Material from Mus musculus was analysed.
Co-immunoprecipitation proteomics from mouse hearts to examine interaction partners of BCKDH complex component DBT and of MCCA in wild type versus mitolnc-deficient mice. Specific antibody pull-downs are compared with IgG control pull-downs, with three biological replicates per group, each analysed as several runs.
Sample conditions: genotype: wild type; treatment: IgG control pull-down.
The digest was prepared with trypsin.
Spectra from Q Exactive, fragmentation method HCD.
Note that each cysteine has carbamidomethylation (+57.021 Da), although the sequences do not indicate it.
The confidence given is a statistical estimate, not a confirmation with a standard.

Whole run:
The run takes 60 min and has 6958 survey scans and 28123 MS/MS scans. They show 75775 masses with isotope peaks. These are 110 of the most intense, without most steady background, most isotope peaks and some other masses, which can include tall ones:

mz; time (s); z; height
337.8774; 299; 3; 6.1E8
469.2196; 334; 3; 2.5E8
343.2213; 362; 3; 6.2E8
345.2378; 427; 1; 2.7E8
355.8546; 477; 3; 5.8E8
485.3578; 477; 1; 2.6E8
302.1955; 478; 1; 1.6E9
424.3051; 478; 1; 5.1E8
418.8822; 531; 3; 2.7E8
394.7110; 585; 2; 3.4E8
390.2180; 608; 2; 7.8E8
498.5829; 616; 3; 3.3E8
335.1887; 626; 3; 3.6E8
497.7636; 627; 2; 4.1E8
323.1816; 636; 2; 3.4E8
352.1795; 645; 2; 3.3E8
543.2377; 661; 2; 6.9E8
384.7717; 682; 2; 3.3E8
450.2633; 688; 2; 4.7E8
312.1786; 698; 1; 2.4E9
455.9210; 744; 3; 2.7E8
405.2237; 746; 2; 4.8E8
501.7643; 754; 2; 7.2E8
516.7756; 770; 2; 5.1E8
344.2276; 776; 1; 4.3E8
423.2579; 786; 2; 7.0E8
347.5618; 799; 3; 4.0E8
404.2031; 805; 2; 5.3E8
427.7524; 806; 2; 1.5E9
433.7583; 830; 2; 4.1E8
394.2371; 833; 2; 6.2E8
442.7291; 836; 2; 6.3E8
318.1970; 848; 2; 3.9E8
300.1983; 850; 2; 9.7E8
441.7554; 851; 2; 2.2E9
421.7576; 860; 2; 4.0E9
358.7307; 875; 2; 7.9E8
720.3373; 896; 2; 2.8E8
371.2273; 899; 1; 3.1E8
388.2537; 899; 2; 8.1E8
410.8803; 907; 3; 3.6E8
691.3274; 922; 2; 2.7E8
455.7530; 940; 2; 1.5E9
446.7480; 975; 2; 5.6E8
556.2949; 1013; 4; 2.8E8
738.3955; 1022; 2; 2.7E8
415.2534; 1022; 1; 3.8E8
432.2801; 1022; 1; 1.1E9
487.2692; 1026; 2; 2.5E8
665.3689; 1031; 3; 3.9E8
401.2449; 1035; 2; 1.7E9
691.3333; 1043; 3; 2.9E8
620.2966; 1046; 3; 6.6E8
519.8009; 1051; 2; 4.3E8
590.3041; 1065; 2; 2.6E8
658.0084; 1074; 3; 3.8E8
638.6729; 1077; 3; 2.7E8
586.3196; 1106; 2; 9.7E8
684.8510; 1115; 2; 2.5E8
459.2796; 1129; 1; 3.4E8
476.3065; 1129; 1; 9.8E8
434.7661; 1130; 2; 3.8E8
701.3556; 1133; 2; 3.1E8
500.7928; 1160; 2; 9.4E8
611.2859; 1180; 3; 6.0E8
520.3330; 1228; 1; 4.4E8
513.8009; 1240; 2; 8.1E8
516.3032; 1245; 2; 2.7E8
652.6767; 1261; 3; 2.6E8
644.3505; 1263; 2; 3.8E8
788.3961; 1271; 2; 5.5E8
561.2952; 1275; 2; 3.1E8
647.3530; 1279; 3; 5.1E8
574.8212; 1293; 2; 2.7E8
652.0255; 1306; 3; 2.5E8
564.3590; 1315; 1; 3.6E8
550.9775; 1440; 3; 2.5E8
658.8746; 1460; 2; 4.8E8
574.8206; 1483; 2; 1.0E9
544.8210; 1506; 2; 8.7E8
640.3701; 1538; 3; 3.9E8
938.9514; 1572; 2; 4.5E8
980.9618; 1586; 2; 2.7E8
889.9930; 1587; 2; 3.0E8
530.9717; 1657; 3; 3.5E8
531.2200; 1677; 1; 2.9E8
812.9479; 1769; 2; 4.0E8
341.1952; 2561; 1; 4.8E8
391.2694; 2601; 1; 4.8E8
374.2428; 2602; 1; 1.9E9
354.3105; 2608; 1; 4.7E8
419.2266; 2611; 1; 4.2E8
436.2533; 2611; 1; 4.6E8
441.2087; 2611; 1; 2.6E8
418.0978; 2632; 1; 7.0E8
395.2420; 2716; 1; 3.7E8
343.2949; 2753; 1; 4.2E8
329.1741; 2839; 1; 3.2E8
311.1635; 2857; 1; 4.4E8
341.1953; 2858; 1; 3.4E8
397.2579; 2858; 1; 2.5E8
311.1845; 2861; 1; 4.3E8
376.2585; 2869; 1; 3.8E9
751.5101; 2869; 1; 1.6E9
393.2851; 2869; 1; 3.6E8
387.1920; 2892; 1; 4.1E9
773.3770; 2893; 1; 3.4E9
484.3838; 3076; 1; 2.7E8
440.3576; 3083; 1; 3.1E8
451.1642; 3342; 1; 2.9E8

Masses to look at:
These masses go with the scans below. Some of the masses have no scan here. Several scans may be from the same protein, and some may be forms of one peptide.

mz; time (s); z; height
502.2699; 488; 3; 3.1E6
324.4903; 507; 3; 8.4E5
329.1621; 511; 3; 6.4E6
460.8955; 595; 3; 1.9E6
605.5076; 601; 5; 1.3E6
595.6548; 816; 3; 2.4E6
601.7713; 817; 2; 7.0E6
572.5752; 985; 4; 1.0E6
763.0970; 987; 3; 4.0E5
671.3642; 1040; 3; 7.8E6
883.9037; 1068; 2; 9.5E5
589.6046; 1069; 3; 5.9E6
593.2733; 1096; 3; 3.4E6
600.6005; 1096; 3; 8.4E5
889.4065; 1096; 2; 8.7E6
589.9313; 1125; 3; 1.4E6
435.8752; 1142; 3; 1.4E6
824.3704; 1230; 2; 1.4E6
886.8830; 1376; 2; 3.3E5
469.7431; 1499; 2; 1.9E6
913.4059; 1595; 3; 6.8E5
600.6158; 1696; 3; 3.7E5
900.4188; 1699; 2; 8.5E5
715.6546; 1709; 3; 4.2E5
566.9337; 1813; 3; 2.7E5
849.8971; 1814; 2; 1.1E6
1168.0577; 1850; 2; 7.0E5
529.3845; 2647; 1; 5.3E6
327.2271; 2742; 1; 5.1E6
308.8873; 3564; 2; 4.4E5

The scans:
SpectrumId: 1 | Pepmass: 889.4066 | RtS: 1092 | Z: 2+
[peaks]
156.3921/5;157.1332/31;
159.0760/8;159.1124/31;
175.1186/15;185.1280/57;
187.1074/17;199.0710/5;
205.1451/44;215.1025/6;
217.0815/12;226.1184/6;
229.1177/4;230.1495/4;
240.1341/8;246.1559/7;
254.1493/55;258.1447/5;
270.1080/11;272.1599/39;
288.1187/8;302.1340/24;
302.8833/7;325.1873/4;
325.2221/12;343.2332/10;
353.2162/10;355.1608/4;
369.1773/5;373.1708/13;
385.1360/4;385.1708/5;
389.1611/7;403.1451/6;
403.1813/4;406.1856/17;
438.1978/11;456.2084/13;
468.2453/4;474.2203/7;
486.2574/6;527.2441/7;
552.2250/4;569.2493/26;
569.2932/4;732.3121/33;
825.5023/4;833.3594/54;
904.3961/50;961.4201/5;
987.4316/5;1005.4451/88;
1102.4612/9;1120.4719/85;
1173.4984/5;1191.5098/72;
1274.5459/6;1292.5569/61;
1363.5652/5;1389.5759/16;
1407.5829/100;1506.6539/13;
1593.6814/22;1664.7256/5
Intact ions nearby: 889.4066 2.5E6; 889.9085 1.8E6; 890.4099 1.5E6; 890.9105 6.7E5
Match: IASVDTADTATYYCAR
Posterior probability: 0.99
Protein: Fab4201 heavy chain (A0A0M3KL48)
Fragment assignments: a2 157.13 | int(AS) 159.08 | int(SV-CO) 159.11 | y1 175.12 | b2 185.13 | int(SV) 187.11 | int(DT-H2O) 199.07 | int(VD) 215.10 | int(DT) 217.08 | int(ASV-H2O) 240.13 | y2 246.16 | b3-H2O 254.15 | int(ASV) 258.14 | int(DTA-H2O) 270.11 | b3 272.16 | int(DTA) 288.12 | int(SVD) 302.13 | b4-H2O 353.22 | int(ASVD) 373.17 | y3-NH3 389.16 | int(DTAD) 403.15 | int(SVDT) 403.18 | y3 406.19 | b5-H2O 468.25 | b5 486.26 | y4-NH3 552.23 | y4 569.25 | b6-H2O 569.29 | y5 732.31 | y6 833.36 | y7 904.40 | y8-H2O 987.43 | y8 1005.45 | y9-H2O 1102.46 | y9 1120.47 | y10-H2O 1173.50 | y10 1191.51 | y11-H2O 1274.55 | y11 1292.56 | y12-H2O 1389.58 | y12 1407.58 | y13 1506.65 | y14 1593.68 | y15 1664.73

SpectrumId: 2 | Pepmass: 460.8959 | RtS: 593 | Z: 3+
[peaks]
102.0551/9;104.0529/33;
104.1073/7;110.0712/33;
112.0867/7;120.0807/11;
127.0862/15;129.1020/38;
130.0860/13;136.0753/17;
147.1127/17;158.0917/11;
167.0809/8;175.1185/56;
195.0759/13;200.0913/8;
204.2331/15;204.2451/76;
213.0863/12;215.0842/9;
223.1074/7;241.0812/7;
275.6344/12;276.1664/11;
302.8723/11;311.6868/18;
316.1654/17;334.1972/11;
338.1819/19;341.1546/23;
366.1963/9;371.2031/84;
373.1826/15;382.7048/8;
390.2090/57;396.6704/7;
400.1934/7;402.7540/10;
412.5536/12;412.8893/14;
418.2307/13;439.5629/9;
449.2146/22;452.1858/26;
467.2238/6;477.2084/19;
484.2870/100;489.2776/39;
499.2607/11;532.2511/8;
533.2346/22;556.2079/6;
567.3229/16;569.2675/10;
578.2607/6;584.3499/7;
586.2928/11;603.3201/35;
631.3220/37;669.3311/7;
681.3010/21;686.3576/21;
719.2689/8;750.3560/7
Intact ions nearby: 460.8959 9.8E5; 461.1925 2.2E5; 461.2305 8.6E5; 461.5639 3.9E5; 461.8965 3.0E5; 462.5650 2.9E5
Match: RVDLM[Oxidation]M[Oxidation]NVNTR
Posterior probability: 0.99
Protein: Hydroxysteroid dehydrogenase-like protein 2 (Hsdl2, Q2TPA8)
Fragment assignments: imm M 104.05 | imm R-NH3 112.09 | b2-NH3(2+) 120.08 | y1-NH3 158.09 | y1 175.12 | y2 276.17 | b5(2+) 316.17 | b3 371.20 | y3-NH3 373.18 | y3 390.21 | p-CH4SO(3+) 439.56 | b4 484.29 | y4 489.28 | b5-CH4SO 567.32 | y5-NH3 586.29 | y5 603.32 | b5 631.32 | y6-CH4SO 686.36 | y6 750.36

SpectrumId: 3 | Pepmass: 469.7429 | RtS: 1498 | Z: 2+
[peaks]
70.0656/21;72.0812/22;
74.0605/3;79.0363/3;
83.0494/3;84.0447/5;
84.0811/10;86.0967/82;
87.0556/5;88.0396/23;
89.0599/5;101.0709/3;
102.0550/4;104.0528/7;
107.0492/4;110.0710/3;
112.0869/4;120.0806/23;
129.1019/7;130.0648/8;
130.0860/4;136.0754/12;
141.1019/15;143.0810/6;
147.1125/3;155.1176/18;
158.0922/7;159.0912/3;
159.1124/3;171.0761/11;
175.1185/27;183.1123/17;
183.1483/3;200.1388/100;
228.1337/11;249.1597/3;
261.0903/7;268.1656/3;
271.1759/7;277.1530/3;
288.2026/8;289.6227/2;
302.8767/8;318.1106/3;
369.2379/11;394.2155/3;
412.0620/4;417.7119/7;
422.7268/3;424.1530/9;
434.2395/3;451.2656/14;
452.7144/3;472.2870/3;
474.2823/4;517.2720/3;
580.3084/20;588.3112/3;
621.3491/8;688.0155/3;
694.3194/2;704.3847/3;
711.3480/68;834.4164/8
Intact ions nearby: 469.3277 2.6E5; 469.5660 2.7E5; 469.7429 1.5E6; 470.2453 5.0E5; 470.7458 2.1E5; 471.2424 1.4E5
Match: NIMEYLR
Posterior probability: 0.99
Protein: Fibrinogen alpha chain (Fga, E9PV24)
Fragment assignments: imm E-H2O 84.04 | imm L/I 86.10 | a1 87.06 | imm E 102.06 | imm M 104.05 | imm R-NH3 112.09 | imm Y 136.08 | y1-NH3 158.09 | y1 175.12 | a2 200.14 | b2 228.13 | int(YL-CO) 249.16 | int(ME) 261.09 | y2-NH3 271.18 | int(YL) 277.15 | y2 288.20 | int(MEY) 424.15 | y3-NH3 434.24 | y3 451.27 | y4 580.31 | y5-NH3 694.32 | y5 711.35

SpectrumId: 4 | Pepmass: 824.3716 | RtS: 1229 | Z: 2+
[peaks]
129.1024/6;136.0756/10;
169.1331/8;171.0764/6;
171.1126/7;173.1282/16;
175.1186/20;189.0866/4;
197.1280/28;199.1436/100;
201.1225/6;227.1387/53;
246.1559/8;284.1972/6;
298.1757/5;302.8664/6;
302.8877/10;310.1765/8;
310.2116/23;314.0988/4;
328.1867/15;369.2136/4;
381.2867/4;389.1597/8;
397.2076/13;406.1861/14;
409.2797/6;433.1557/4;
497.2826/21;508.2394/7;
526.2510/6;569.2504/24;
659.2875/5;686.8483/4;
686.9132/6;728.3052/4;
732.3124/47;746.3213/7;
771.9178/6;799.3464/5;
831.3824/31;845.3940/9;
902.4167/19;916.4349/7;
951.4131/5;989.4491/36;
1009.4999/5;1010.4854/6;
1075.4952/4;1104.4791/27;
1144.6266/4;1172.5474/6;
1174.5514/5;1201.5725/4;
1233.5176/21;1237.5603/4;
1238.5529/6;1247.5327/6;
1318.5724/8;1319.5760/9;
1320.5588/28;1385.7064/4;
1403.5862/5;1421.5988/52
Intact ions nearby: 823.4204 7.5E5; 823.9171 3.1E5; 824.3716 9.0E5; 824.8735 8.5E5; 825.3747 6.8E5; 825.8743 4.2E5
Match: [Delta:H(2)C(2)]-SLTSEDSAVYYCAR
Posterior probability: 0.70
Other candidates: anything else (confidence 0.30)
Protein: Igh protein (Igh, Q6PJA7) (or a close relative), if the peptide is right
Fragment assignments: imm Y 136.08 | int(TS-H2O) 171.08 | int(AV) 171.11 | y1 175.12 | int(TS) 189.09 | a2 199.14 | b2 227.14 | y2 246.16 | b3-H2O 310.18 | b3 328.19 | y3-NH3 389.16 | b4-H2O 397.21 | y3 406.19 | int(TSED) 433.16 | b5-H2O 526.25 | y4 569.25 | b6 659.29 | b7-H2O 728.31 | y5 732.31 | b7 746.32 | b8-H2O 799.35 | y6 831.38 | y7 902.42 | y8 989.45 | y9 1104.48 | y10 1233.52 | y11 1320.56 | y12-H2O 1403.59 | y12 1421.60

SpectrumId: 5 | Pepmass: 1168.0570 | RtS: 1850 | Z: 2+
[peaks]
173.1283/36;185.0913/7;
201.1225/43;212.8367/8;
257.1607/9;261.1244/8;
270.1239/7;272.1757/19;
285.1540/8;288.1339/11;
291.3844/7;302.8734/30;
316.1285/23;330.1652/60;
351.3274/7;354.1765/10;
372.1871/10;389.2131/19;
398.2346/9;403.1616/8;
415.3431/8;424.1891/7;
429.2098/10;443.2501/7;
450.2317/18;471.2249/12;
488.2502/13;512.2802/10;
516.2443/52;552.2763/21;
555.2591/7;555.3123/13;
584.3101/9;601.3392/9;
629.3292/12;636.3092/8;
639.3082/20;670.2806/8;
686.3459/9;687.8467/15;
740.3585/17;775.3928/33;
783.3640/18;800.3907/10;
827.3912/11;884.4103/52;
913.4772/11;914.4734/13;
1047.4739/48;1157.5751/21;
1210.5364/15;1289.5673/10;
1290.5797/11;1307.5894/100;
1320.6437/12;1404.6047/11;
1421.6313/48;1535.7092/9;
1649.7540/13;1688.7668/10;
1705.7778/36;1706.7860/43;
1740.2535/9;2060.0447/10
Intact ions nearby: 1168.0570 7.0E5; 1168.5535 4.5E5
Match: SLEWIGNIDPYYGSTSYNQK
Posterior probability: 0.90
Protein: a variant or close relative of Igh protein (Igh, Q6PJA7)
Fragment assignments: a2 173.13 | b2 201.12 | y2-H2O 257.16 | int(PY) 261.12 | int(IGN) 285.15 | int(EW-CO) 288.13 | int(EW) 316.13 | b3 330.17 | y3-NH3 372.19 | y3 389.21 | int(PYY) 424.19 | int(LEW) 429.21 | a4 488.25 | b4 516.24 | y4 552.28 | b5 629.33 | y5 639.31 | b6 686.35 | y6 740.36 | b7-NH3 783.36 | b7 800.39 | y7 827.39 | y8 884.41 | b8 913.48 | b8+i 914.47 | y9 1047.47 | y10 1210.54 | y11-H2O 1289.57 | y11-H2O+i 1290.58 | y11 1307.59 | y12-H2O 1404.60 | y13 1535.71 | y14 1649.75 | y15-H2O 1688.77

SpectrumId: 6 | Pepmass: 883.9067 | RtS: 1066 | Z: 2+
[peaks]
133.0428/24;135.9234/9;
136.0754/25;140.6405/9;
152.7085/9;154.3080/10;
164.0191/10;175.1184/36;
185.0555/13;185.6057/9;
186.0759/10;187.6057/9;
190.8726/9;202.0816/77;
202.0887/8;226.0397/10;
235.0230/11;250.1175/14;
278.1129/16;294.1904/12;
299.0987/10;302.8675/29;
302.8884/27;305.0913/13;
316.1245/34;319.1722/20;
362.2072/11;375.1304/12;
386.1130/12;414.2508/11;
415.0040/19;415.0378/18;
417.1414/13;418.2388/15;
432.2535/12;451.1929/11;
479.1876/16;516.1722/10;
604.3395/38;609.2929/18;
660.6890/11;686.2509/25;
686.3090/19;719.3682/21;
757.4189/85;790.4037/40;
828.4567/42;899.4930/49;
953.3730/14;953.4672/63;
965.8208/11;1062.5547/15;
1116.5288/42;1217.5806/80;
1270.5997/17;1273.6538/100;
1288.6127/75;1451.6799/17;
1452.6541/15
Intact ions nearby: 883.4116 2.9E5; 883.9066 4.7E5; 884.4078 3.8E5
Match: SNNYATYYADSVKDR
Posterior probability: 0.99
Protein: Igh protein (Igh, Q66K04)
Fragment assignments: imm Y 136.08 | y1 175.12 | b2-NH3 185.06 | b2 202.08 | int(NY-CO) 250.12 | int(NY) 278.11 | b3-NH3 299.10 | b3 316.12 | y3 418.24 | a4 451.19 | b4 479.19 | y5 604.34 | y10(2+) 609.29 | y6 719.37 | y7 790.40 | y8 953.47 | y9 1116.53 | y10 1217.58 | y11-H2O 1270.60 | y11 1288.61 | y12 1451.68

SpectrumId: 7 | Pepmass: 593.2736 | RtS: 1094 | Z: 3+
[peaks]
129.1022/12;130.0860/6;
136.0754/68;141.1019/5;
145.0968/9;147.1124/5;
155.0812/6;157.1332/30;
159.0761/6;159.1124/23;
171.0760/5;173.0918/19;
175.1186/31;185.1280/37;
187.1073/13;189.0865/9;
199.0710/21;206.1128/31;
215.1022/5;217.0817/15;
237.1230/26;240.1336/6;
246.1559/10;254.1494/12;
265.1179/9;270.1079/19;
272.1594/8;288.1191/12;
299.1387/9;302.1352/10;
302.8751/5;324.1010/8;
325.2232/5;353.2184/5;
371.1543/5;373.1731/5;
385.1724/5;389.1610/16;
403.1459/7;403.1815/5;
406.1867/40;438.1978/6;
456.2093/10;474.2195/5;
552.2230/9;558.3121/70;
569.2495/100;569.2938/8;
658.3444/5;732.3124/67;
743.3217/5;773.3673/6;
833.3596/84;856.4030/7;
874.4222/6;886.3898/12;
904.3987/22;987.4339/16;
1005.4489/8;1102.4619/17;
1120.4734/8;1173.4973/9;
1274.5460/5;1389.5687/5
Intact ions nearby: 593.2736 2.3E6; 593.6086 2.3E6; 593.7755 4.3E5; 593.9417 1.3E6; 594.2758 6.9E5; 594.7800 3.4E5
Same neutral mass as scan 1, at another charge and at about the same time. Recurring here: scan 1's y2, y3, y4, y5, y6, y7, y8 and y9.
Match: IASVDTADTATYYCAR
Posterior probability: 0.99
Protein: Fab4201 heavy chain (A0A0M3KL48)
Fragment assignments: imm Y 136.08 | int(TA-CO) 145.10 | int(TA-H2O) 155.08 | a2 157.13 | int(AS) 159.08 | int(SV-CO) 159.11 | int(TA) 173.09 | y1 175.12 | b2 185.13 | int(SV) 187.11 | int(DT-CO) 189.09 | int(DT-H2O) 199.07 | int(VD) 215.10 | int(DT) 217.08 | int(TY-CO) 237.12 | y2 246.16 | b3-H2O 254.15 | int(TY) 265.12 | int(DTA-H2O) 270.11 | b3 272.16 | int(DTA) 288.12 | int(SVD) 302.14 | int(YC) 324.10 | b4-H2O 353.22 | int(ASVD) 373.17 | y3-NH3 389.16 | int(DTAD) 403.15 | int(SVDT) 403.18 | y3 406.19 | y4-NH3 552.22 | y4 569.25 | b6-H2O 569.29 | b7 658.34 | y5 732.31 | b8 773.37 | y6 833.36 | b9-H2O 856.40 | b9 874.42 | y7-H2O 886.39 | y7 904.40 | y8-H2O 987.43 | y8 1005.45 | y9-H2O 1102.46 | y9 1120.47 | y10-H2O 1173.50 | y11-H2O 1274.55 | y12-H2O 1389.57

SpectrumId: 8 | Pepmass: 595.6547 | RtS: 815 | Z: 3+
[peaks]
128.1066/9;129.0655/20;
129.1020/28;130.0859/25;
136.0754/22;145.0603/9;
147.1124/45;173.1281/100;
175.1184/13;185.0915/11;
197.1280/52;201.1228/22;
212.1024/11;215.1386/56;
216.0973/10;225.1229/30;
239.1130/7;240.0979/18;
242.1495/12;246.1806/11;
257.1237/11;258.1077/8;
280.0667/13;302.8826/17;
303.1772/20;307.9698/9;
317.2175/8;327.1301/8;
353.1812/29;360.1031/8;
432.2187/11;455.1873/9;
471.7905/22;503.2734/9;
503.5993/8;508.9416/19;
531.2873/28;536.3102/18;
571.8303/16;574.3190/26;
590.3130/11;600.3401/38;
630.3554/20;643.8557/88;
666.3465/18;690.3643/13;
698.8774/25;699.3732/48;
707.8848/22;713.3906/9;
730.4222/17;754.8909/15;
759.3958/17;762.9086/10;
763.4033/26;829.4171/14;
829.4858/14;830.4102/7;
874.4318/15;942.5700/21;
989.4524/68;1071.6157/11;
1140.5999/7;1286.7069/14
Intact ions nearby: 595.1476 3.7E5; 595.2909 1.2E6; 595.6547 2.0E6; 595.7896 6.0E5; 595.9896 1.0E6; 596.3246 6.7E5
Match: ELQQSGAELVRPGSSVK
Posterior probability: 0.99
Protein: a variant or close relative of Igh protein (Igh, Q6PJA7)
Fragment assignments: int(GA) 129.07 | y1-H2O 129.10 | y1-NH3 130.09 | int(SG) 145.06 | y1 147.11 | a2 215.14 | int(QS) 216.10 | b2-H2O 225.12 | int(GAE-H2O) 240.10 | int(LQ) 242.15 | y2 246.18 | int(QQ) 257.12 | int(GAE) 258.11 | b3-H2O 353.18 | y9(2+) 471.79 | y10(2+) 536.31 | y11(2+) 571.83 | y6 574.32 | y12(2+) 600.34 | y13(2+) 643.86 | y14-H2O(2+) 698.88 | y14-NH3(2+) 699.37 | y14(2+) 707.88 | y7-NH3 713.39 | y7 730.42 | y15-H2O(2+) 762.91 | y15-NH3(2+) 763.40 | y8 829.49 | y9 942.57 | y10 1071.62 | y13 1286.71
Probably mixed in: SIDDEVVEQR (2+, m/z 595.29): y1 175.12 | b2 201.12 | y2 303.18 | y3 432.22 | y4 531.29 | y5 630.36 | y6 759.40 | y8 989.45

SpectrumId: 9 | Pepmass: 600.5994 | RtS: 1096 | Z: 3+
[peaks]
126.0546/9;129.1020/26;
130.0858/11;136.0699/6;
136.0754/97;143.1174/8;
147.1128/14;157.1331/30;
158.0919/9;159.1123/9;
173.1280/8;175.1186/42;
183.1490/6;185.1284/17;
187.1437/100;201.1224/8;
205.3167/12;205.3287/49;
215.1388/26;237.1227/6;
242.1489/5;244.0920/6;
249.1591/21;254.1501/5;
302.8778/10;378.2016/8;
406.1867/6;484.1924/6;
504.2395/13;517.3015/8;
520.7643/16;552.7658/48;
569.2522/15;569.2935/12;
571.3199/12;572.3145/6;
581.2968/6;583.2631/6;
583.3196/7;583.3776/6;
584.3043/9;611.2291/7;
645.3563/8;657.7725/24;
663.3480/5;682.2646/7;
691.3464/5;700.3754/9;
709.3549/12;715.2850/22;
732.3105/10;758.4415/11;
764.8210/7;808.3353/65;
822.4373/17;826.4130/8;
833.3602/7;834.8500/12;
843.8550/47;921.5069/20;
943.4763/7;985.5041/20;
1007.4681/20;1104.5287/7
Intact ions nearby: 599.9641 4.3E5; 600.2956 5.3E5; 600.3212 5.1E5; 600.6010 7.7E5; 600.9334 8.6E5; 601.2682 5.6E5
Against scan 7, the neutral mass is about 21.98 Da heavier. Shared peaks include scan 7's b2, y1, y3, y4, y5 and y6.
Match: IASVDTADTATYYCAR and a sodium ion in place of a proton (+21.982 Da), position not fixed by the fragments
Posterior probability: 0.90
Protein: Fab4201 heavy chain (A0A0M3KL48)
Fragment assignments: imm Y 136.08 | a2 157.13 | y1-NH3 158.09 | y1 175.12 | b2 185.13 | b3-H2O 254.15 | y3 406.19 | y4 569.25 | b6-H2O 569.29 | y11(2+) 657.77 | y12(2+) 715.29 | y5 732.31 | y13(2+) 764.82 | y14(2+) 808.34 | y6 833.36 | y15-H2O(2+) 834.85 | y15(2+) 843.86

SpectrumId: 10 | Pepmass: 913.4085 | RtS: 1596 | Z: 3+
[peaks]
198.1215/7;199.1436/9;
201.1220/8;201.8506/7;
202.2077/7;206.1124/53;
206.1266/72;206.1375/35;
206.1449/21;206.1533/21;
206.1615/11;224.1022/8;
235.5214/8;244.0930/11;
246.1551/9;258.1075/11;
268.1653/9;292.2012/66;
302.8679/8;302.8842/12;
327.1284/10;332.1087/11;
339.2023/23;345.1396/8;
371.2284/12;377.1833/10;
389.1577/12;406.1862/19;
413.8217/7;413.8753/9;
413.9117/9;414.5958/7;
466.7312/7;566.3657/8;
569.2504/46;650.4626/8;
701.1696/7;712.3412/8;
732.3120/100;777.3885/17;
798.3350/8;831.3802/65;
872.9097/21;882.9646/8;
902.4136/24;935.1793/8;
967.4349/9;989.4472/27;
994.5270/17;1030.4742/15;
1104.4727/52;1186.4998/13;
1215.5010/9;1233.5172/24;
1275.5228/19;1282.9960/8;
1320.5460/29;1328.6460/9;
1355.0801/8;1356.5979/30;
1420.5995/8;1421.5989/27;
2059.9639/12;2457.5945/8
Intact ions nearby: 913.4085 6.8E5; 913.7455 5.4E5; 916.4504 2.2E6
Match: SSSTAHM[Oxidation]ELRSLTSEDSAVYYCAR via the M+1 peak
Posterior probability: 0.90
Protein: a variant or close relative of Igh protein (Igh, Q6PJA7)
Fragment assignments: b3-H2O 244.09 | y2 246.16 | int(SED) 332.11 | b4-H2O 345.14 | y3-NH3 389.16 | y3 406.19 | y4 569.25 | y5 732.31 | y6 831.38 | y7 902.41 | y8 989.45 | y9 1104.47 | y10-H2O 1215.50 | y10 1233.52 | y11 1320.55 | y12 1421.60

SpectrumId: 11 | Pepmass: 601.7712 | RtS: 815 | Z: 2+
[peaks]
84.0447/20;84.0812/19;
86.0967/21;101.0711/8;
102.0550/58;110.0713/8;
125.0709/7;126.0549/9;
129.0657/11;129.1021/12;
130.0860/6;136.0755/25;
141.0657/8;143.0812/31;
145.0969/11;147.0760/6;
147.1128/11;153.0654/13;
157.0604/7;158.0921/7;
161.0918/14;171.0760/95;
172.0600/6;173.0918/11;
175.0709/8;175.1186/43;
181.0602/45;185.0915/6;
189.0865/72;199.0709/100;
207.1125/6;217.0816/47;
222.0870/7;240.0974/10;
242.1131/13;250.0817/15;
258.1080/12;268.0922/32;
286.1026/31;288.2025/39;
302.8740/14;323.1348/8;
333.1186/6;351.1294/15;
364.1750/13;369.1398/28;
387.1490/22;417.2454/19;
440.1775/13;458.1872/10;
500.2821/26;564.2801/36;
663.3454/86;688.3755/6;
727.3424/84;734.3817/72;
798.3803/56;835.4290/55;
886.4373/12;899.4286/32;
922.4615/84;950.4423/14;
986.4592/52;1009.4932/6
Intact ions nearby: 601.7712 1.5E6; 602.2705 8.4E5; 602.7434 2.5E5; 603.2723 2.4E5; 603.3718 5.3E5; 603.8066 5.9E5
Match: [Acetyl]-SSSTAYM[Oxidation]ELR
Posterior probability: 0.85
Other candidates: anything else (confidence 0.15)
Protein: Igh protein (Igh, Q6PJA7)
Fragment assignments: imm E-H2O 84.04 | imm L/I 86.10 | a1 102.06 | imm Y 136.08 | int(TA-CO) 145.10 | int(SS-CO) 147.08 | int(SS-H2O) 157.06 | y1-NH3 158.09 | int(TA) 173.09 | int(SS) 175.07 | y1 175.12 | a2 189.09 | b2-H2O 199.07 | b2 217.08 | b3-H2O 286.10 | y2 288.20 | y5(2+) 364.18 | b4-H2O 387.15 | y3 417.25 | b5-H2O 458.19 | y4-CH4SO 500.28 | y4 564.28 | y5-CH4SO 663.35 | y5 727.34 | y6-CH4SO 734.38 | y6 798.38 | y7-CH4SO 835.43 | y7 899.43 | y8-CH4SO 922.46 | y8 986.46 | y9-CH4SO 1009.49

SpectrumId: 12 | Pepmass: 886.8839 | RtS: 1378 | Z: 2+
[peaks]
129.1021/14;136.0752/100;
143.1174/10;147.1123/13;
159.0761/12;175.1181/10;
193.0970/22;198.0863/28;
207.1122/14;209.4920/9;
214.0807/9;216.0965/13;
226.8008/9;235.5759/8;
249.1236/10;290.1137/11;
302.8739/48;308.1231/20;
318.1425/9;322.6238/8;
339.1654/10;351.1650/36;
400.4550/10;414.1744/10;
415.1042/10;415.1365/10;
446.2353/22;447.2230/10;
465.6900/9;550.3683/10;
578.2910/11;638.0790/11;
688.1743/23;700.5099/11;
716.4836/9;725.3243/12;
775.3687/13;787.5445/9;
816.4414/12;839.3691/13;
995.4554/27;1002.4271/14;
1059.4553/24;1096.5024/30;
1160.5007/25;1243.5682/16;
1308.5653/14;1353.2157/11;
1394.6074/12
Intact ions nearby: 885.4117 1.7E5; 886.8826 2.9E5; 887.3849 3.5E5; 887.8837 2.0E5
Match: ASGYSFTGYNM[Oxidation]NW[Dioxidation]VK
Posterior probability: 0.85
Other candidates: anything else (confidence 0.15)
Protein: a variant or close relative of Igh protein (Igh, Q6PJA7)
Fragment assignments: y1-H2O 129.10 | imm Y 136.08 | y1 147.11 | b2 159.08 | b3-H2O 198.09 | b3 216.10 | int(SGY-H2O) 290.11 | int(SGY) 308.12 | y3-H2O 446.24 | y3-NH3 447.22 | y4 578.29 | y5 725.32 | y6-CH4SO 775.37 | y6 839.37 | y8-CH4SO 995.46 | y7 1002.43 | y8 1059.46 | y9-CH4SO 1096.50 | y9 1160.50 | y10-CH4SO 1243.57 | y11 1394.61

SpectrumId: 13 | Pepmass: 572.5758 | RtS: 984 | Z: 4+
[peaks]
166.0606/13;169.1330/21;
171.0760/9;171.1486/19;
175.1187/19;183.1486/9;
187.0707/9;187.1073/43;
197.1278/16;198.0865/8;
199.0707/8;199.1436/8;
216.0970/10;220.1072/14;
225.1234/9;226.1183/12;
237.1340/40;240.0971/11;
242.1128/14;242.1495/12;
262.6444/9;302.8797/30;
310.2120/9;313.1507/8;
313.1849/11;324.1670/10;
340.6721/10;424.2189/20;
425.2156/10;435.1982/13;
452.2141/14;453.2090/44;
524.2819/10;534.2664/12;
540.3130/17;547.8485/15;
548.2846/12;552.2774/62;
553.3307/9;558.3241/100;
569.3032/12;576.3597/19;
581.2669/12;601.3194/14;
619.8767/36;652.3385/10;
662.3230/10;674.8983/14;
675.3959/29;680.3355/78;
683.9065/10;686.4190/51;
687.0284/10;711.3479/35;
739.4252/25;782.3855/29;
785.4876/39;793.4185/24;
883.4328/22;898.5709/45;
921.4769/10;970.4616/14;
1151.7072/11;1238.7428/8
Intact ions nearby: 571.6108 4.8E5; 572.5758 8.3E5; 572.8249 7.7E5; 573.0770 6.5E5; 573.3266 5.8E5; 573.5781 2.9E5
Match: VHSEVQLQQSGPVLVKPGASVK
Posterior probability: 0.99
Protein: a variant or close relative of Igh protein (Igh, Q6PJA7)
Fragment assignments: int(PV-CO) 169.13 | int(SV) 187.11 | int(PV) 197.13 | int(QS-H2O) 198.09 | int(QS) 216.10 | int(PGA) 226.12 | b2 237.13 | int(SGP) 242.11 | int(QL) 242.15 | int(PVL) 310.21 | int(PGAS) 313.15 | b3 324.17 | b6(2+) 340.67 | a4 425.22 | b4-H2O 435.20 | b4 453.21 | a5 524.28 | b5-H2O 534.27 | y6-H2O 540.31 | y11(2+) 547.85 | b5 552.28 | y6 558.32 | y12(2+) 576.36 | y13(2+) 619.88 | a6 652.34 | b6-H2O 662.32 | y14-H2O(2+) 674.90 | y14-NH3(2+) 675.40 | b6 680.34 | y14(2+) 683.91 | y7 686.42 | y15-NH3(2+) 739.43 | y8 785.49 | b7 793.42 | y9 898.57 | b8 921.48 | y12 1151.71 | y13 1238.74

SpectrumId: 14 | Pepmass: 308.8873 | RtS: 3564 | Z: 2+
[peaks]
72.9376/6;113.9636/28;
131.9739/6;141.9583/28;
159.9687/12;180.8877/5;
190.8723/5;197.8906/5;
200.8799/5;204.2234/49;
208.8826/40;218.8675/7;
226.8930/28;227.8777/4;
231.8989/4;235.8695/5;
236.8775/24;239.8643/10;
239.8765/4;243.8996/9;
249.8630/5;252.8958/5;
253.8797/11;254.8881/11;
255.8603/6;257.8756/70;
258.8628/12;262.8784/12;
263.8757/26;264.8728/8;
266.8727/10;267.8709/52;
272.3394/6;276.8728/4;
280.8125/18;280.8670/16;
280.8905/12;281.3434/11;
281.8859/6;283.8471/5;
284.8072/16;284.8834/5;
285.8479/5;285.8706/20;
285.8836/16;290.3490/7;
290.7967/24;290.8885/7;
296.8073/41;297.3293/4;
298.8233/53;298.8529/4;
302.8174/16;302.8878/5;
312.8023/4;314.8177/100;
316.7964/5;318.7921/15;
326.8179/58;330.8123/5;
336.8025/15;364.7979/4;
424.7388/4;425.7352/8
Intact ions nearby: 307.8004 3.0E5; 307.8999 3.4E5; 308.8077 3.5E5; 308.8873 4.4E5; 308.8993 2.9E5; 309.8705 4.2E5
Match: no reliable match

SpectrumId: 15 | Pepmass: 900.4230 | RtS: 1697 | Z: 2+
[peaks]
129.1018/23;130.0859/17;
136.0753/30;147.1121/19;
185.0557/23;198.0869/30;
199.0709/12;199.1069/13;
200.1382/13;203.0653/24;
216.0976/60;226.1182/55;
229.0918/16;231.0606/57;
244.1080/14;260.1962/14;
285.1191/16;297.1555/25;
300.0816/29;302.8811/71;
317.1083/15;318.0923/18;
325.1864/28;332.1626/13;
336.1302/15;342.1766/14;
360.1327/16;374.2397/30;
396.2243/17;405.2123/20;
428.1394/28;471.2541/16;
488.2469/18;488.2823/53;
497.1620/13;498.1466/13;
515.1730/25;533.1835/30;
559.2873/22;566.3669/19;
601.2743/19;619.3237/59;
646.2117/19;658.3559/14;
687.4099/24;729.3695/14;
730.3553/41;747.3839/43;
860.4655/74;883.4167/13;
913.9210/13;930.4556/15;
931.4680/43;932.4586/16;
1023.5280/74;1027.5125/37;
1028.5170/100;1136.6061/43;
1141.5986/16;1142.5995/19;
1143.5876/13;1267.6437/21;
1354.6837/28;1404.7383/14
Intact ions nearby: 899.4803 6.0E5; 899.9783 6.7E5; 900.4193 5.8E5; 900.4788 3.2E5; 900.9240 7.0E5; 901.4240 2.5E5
Match: DDSQSMLYLQMNNLK
Posterior probability: 0.99
Protein: Igh protein (Igh, Q66K04)
Fragment assignments: y1-H2O 129.10 | y1-NH3 130.09 | imm Y 136.08 | y1 147.11 | int(SQ-H2O) 198.09 | a2 203.07 | int(SQ) 216.10 | int(NN) 229.09 | b2 231.06 | y2 260.20 | b3-H2O 300.08 | b3 318.09 | int(SML) 332.16 | int(NNL) 342.18 | int(MNN) 360.13 | y3 374.24 | int(YLQ) 405.21 | b4-H2O 428.14 | y4-NH3 471.25 | y4 488.28 | b5-H2O 515.17 | b5 533.18 | y5 619.32 | b6-H2O 646.21 | y6-NH3 730.36 | y6 747.38 | y7 860.47 | y8 1023.53 | y9 1136.61 | y10 1267.64 | y11 1354.68

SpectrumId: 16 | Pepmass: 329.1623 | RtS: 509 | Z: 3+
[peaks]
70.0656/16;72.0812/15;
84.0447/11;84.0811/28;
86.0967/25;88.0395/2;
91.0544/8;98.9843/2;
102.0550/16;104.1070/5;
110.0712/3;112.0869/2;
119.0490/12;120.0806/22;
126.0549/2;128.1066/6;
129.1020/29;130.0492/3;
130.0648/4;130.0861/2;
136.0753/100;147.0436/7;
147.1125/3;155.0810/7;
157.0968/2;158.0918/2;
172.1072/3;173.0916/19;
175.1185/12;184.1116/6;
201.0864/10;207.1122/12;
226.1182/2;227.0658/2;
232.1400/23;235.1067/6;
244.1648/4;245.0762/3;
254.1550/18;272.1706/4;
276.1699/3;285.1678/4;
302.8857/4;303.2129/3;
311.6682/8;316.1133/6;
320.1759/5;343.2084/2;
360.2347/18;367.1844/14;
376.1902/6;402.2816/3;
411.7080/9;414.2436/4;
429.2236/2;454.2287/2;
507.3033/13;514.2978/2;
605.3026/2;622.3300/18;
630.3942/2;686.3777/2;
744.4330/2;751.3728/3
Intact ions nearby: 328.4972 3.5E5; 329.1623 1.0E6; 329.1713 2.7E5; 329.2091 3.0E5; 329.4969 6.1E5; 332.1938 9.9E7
Match: YAEDFKGR
Posterior probability: 0.99
Protein: a variant or close relative of Igh protein (Igh, Q99LA6)
Fragment assignments: imm E-H2O 84.04 | imm K-NH3 84.08 | imm D 88.04 | imm E 102.06 | imm R-NH3 112.09 | imm F 120.08 | imm Y 136.08 | y1-NH3 158.09 | y3-NH3(2+) 172.11 | int(AE-CO) 173.09 | y1 175.12 | int(AE) 201.09 | a2 207.11 | int(ED-H2O) 227.07 | y2 232.14 | b2 235.11 | int(ED) 245.08 | y4(2+) 254.16 | int(FK) 276.17 | y5(2+) 311.67 | int(AED) 316.11 | y3-NH3 343.21 | y3 360.23 | y6-H2O(2+) 367.18 | y6(2+) 376.19 | y7(2+) 411.71 | y4 507.30 | y5-NH3 605.30 | y5 622.33 | y6 751.37

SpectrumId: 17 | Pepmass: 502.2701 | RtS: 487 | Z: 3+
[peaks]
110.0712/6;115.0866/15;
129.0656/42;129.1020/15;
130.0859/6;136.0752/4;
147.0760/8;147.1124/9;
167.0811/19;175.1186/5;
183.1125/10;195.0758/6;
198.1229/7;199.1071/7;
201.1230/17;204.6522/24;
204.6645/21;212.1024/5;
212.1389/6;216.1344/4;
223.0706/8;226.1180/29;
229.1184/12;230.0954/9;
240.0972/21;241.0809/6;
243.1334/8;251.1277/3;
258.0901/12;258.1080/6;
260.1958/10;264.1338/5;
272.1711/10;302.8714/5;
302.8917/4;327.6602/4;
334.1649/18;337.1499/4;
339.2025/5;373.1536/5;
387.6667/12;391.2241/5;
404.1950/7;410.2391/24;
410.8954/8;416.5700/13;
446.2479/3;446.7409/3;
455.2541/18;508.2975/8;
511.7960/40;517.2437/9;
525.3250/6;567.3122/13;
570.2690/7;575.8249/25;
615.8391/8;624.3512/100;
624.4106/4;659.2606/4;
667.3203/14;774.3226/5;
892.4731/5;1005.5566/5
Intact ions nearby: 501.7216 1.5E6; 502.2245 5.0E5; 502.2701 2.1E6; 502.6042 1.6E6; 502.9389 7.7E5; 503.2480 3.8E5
Match: EQPQLQQQPRPR
Posterior probability: 0.99
Protein: Hydroxysteroid dehydrogenase-like protein 2 (Hsdl2, Q2TPA8)
Fragment assignments: y1 175.12 | b2-H2O 240.10 | b2-NH3 241.08 | b2 258.11 | y2 272.17 | b3-H2O 337.15 | int(PQL) 339.20 | y6(2+) 391.22 | y10(3+) 416.57 | y7-NH3(2+) 446.74 | y7(2+) 455.25 | y4-NH3 508.30 | y8(2+) 511.80 | y4 525.33 | y9-NH3(2+) 567.31 | y9(2+) 575.82 | y10-NH3(2+) 615.84 | y10(2+) 624.35 | y7-NH3 892.47 | y8-NH3 1005.56

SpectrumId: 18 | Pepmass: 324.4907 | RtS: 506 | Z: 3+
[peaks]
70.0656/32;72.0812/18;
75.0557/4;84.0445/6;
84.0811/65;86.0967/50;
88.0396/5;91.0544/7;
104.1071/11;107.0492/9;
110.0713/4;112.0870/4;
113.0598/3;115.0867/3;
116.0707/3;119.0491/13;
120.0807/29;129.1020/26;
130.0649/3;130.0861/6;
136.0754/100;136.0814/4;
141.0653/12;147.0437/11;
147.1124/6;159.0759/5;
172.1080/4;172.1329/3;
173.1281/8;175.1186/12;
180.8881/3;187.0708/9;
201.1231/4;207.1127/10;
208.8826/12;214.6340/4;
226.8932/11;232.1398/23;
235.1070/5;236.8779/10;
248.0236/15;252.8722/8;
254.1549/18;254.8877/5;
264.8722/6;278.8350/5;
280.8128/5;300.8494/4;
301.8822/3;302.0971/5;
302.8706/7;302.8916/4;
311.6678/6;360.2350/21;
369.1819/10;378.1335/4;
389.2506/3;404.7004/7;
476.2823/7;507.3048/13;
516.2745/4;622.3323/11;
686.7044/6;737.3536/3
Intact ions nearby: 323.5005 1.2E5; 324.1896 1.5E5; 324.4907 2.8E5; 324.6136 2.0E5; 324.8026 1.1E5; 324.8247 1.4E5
Match: YADDFKGR
Posterior probability: 0.99
Protein: Igh protein (Igh, Q99LA6)
Fragment assignments: imm K-NH3 84.08 | imm D 88.04 | imm R-NH3 112.09 | imm F 120.08 | imm Y 136.08 | y3-NH3(2+) 172.11 | y1 175.12 | a2 207.11 | y2 232.14 | b2 235.11 | y4(2+) 254.15 | int(ADD) 302.10 | y5(2+) 311.67 | y3 360.24 | y6(2+) 369.18 | y7(2+) 404.70 | y4 507.30 | y5 622.33 | y6 737.35

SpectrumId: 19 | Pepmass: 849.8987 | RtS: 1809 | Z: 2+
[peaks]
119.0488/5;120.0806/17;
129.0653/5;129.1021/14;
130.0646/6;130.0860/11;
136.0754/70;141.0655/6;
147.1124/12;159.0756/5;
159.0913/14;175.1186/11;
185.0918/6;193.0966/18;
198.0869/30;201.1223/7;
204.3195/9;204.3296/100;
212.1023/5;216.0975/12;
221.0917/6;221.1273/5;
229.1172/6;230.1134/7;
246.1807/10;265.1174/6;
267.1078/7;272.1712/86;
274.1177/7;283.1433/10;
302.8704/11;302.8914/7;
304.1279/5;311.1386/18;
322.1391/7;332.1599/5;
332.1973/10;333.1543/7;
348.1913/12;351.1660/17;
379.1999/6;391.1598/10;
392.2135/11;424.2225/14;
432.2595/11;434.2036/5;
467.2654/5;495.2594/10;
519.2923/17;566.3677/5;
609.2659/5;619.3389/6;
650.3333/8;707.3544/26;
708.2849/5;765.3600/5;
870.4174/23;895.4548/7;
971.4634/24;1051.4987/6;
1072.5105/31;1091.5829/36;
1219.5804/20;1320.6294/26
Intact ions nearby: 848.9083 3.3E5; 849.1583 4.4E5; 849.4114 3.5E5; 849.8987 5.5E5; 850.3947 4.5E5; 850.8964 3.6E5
Match: ASGYTFTTYGMSWVK
Posterior probability: 0.99
Protein: a variant or close relative of Igh protein (Igh, Q99LA6)
Fragment assignments: imm F 120.08 | y1-H2O 129.10 | y1-NH3 130.09 | imm Y 136.08 | b2-H2O 141.07 | y1 147.11 | b2 159.08 | imm W 159.09 | int(GY-CO) 193.10 | b3-H2O 198.09 | b3 216.10 | int(GY) 221.09 | y2 246.18 | int(YT) 265.12 | int(SW) 274.12 | int(GYT-H2O) 304.13 | int(GYT) 322.14 | y3 432.26 | y4 519.29 | b6-H2O 609.27 | y5 650.33 | y6 707.35 | y7 870.42 | y8 971.46 | y9 1072.51 | y10 1219.58 | y11 1320.63

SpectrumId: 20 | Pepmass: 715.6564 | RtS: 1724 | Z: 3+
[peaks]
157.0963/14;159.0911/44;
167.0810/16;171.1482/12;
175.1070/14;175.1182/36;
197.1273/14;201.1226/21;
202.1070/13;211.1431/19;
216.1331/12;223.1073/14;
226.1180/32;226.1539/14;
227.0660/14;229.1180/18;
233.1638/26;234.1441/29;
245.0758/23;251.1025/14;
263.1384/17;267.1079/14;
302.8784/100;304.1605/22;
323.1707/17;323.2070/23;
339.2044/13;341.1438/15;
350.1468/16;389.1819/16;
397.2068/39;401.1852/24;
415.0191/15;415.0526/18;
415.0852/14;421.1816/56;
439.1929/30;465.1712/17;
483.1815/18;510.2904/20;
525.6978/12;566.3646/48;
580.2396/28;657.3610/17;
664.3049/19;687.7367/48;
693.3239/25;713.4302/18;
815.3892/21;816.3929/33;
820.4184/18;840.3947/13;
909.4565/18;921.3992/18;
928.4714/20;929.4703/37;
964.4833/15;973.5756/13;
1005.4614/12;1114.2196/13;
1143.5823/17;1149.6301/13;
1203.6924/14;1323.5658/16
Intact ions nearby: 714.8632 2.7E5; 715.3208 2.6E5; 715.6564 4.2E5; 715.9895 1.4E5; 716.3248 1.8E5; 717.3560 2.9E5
Match: MGLAMGGAGGASFDRAIEM[Oxidation]ER via the M+2 peak
Posterior probability: 0.30
Other candidates: anything else (confidence 0.70)
Protein: Heterogeneous nuclear ribonucleoprotein M (Hnrnpm, Q9D0E1), if the peptide is right
Fragment assignments: y1 175.12 | y2 304.16 | y4 580.24 | y5 693.32 | y18(2+) 921.40

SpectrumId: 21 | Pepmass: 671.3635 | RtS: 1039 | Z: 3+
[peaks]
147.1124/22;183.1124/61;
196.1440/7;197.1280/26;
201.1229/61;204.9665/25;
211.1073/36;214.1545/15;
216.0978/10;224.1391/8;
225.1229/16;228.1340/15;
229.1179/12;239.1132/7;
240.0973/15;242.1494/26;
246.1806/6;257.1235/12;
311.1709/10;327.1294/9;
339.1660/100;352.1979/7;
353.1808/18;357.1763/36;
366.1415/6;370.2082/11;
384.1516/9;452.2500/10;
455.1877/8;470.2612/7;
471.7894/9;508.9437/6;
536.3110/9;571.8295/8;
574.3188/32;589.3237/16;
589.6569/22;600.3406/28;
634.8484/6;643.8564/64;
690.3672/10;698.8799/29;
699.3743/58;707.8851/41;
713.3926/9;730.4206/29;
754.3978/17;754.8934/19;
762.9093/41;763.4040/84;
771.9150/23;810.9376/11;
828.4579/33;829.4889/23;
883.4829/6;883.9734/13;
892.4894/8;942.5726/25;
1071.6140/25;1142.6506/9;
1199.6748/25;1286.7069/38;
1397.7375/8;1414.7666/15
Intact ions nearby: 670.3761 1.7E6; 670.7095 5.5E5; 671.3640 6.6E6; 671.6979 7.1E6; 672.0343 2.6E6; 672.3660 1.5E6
Match: QVQLQQSGAELVRPGSSVK via the M+1 peak
Posterior probability: 0.90
Fragment assignments: y1 147.11 | b2-NH3 211.11 | int(QL-CO) 214.15 | int(QS) 216.10 | b2 228.13 | int(QL) 242.15 | y2 246.18 | int(QQ) 257.12 | b3-NH3 339.17 | int(QLQ) 370.21 | b4-NH3 452.25 | y9(2+) 471.79 | y10(2+) 536.31 | y11(2+) 571.83 | y6 574.32 | y12(2+) 600.34 | y13-H2O(2+) 634.85 | y13(2+) 643.86 | y14-H2O(2+) 698.88 | y14-NH3(2+) 699.37 | y14(2+) 707.89 | y7-NH3 713.39 | y7 730.42 | y15-H2O(2+) 762.91 | y15-NH3(2+) 763.40 | y15(2+) 771.92 | y16(2+) 828.46 | y8 829.49 | y17-H2O(2+) 883.48 | y17-NH3(2+) 883.97 | y17(2+) 892.49 | y9 942.57 | y10 1071.61 | y11 1142.65 | y12 1199.67 | y13 1286.71 | y14-NH3 1397.74 | y14 1414.77

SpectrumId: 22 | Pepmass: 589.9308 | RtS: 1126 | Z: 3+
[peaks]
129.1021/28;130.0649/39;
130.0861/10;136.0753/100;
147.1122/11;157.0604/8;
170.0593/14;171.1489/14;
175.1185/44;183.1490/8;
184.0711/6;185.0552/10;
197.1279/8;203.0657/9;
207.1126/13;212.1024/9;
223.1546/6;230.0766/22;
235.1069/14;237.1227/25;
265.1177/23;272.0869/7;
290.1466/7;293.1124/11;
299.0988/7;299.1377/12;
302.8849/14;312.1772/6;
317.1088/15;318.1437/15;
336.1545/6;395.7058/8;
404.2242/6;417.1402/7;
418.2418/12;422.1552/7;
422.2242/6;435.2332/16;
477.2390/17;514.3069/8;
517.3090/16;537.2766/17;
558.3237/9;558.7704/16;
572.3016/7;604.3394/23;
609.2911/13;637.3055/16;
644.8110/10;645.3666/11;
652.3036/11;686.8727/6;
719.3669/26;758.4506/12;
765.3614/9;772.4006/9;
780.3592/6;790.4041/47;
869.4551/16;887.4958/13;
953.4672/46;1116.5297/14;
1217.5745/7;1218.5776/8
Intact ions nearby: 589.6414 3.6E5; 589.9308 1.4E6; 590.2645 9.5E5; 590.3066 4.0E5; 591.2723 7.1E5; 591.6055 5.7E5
Compared with scan 6, the neutral mass is about 0.97 Da heavier. Recurring here: that scan's y3, y5, y6, y7, y8, y9, y10 and y10(2+).
Match: SN[Deamidated]NYATYYADSVKDR
Posterior probability: 0.80
Other candidates: SNN[Deamidated]YATYYADSVKDR (confidence 0.15)
The site of the modification is ambiguous.
Protein: Igh protein (Igh, Q66K04)
Fragment assignments (top candidate): imm Y 136.08 | y1 175.12 | b2-H2O 185.06 | b2 203.07 | int(YA-CO) 207.11 | int(N[Deamidated]N) 230.08 | int(YA) 235.11 | int(TY-CO) 237.12 | int(TY) 265.12 | y2 290.15 | b3-H2O 299.10 | b3 317.11 | int(YAT-H2O) 318.14 | int(YAT) 336.15 | y7(2+) 395.71 | y3 418.24 | y8(2+) 477.24 | y4 517.31 | y9(2+) 558.77 | y5 604.34 | y10(2+) 609.29 | y11(2+) 644.81 | y6 719.37 | y7-H2O 772.40 | y7 790.40 | y8 953.47 | y9 1116.53 | y10 1217.57 | y10+i 1218.58

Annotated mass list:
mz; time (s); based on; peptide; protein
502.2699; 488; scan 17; EQPQLQQQPRPR; Hsdl2
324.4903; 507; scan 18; YADDFKGR; Igh
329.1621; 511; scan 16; YAEDFKGR; a variant or close relative of Igh
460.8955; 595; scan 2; RVDLM[Oxidation]M[Oxidation]NVNTR; Hsdl2
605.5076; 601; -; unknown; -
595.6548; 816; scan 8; ELQQSGAELVRPGSSVK; a variant or close relative of Igh
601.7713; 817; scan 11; [Acetyl]-SSSTAYM[Oxidation]ELR; Igh
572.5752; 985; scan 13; VHSEVQLQQSGPVLVKPGASVK; a variant or close relative of Igh
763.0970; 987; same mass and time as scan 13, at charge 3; VHSEVQLQQSGPVLVKPGASVK; a variant or close relative of Igh
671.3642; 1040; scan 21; QVQLQQSGAELVRPGSSVK via the M+1 peak; -
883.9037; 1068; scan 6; SNNYATYYADSVKDR; Igh
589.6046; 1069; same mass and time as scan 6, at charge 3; SNNYATYYADSVKDR; Igh
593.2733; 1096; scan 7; IASVDTADTATYYCAR; Fab4201 heavy chain (A0A0M3KL48)
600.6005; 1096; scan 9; IASVDTADTATYYCAR with a sodium ion in place of a proton (+21.982 Da); the site is not settled; Fab4201 heavy chain (A0A0M3KL48)
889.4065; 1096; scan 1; IASVDTADTATYYCAR; Fab4201 heavy chain (A0A0M3KL48)
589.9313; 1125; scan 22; SN[Deamidated]NYATYYADSVKDR (site uncertain); Igh
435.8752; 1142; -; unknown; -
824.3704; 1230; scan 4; [Delta:H(2)C(2)]-SLTSEDSAVYYCAR (uncertain); Igh (or a close relative), if the peptide is right
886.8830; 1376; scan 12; ASGYSFTGYNM[Oxidation]NW[Dioxidation]VK; a variant or close relative of Igh
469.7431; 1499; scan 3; NIMEYLR; Fga
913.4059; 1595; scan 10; SSSTAHM[Oxidation]ELRSLTSEDSAVYYCAR via the M+1 peak; a variant or close relative of Igh
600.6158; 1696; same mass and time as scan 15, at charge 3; DDSQSMLYLQMNNLK; Igh
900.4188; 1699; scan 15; DDSQSMLYLQMNNLK; Igh
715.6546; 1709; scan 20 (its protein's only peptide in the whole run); MGLAMGGAGGASFDRAIEM[Oxidation]ER via the M+2 peak (only a guess); Hnrnpm, if the peptide is right (rests on one peptide)
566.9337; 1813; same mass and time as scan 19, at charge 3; ASGYTFTTYGMSWVK; a variant or close relative of Igh
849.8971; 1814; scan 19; ASGYTFTTYGMSWVK; a variant or close relative of Igh
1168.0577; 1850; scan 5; SLEWIGNIDPYYGSTSYNQK; a variant or close relative of Igh
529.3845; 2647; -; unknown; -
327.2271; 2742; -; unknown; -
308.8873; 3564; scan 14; unknown; -

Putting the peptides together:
- Scans 2 and 17: 2 peptides of Hydroxysteroid dehydrogenase-like protein 2 (Hsdl2, Q2TPA8). These scans cover residues 117-127 and 351-362 of its 490 residues.
- Scans 5, 8, 10, 11, 12 and 13: 6 peptides of Igh protein (Igh, Q6PJA7) or of its close relatives. Scan 4 may belong here too.
- Scans 6, 15 and 22: 2 peptides of Igh protein (Igh, Q66K04). These scans cover residues 74-88 and 94-108 of its 471 residues.
- Scans 16, 18 and 19: 3 peptides of Igh protein (Igh, Q99LA6) or of its close relatives.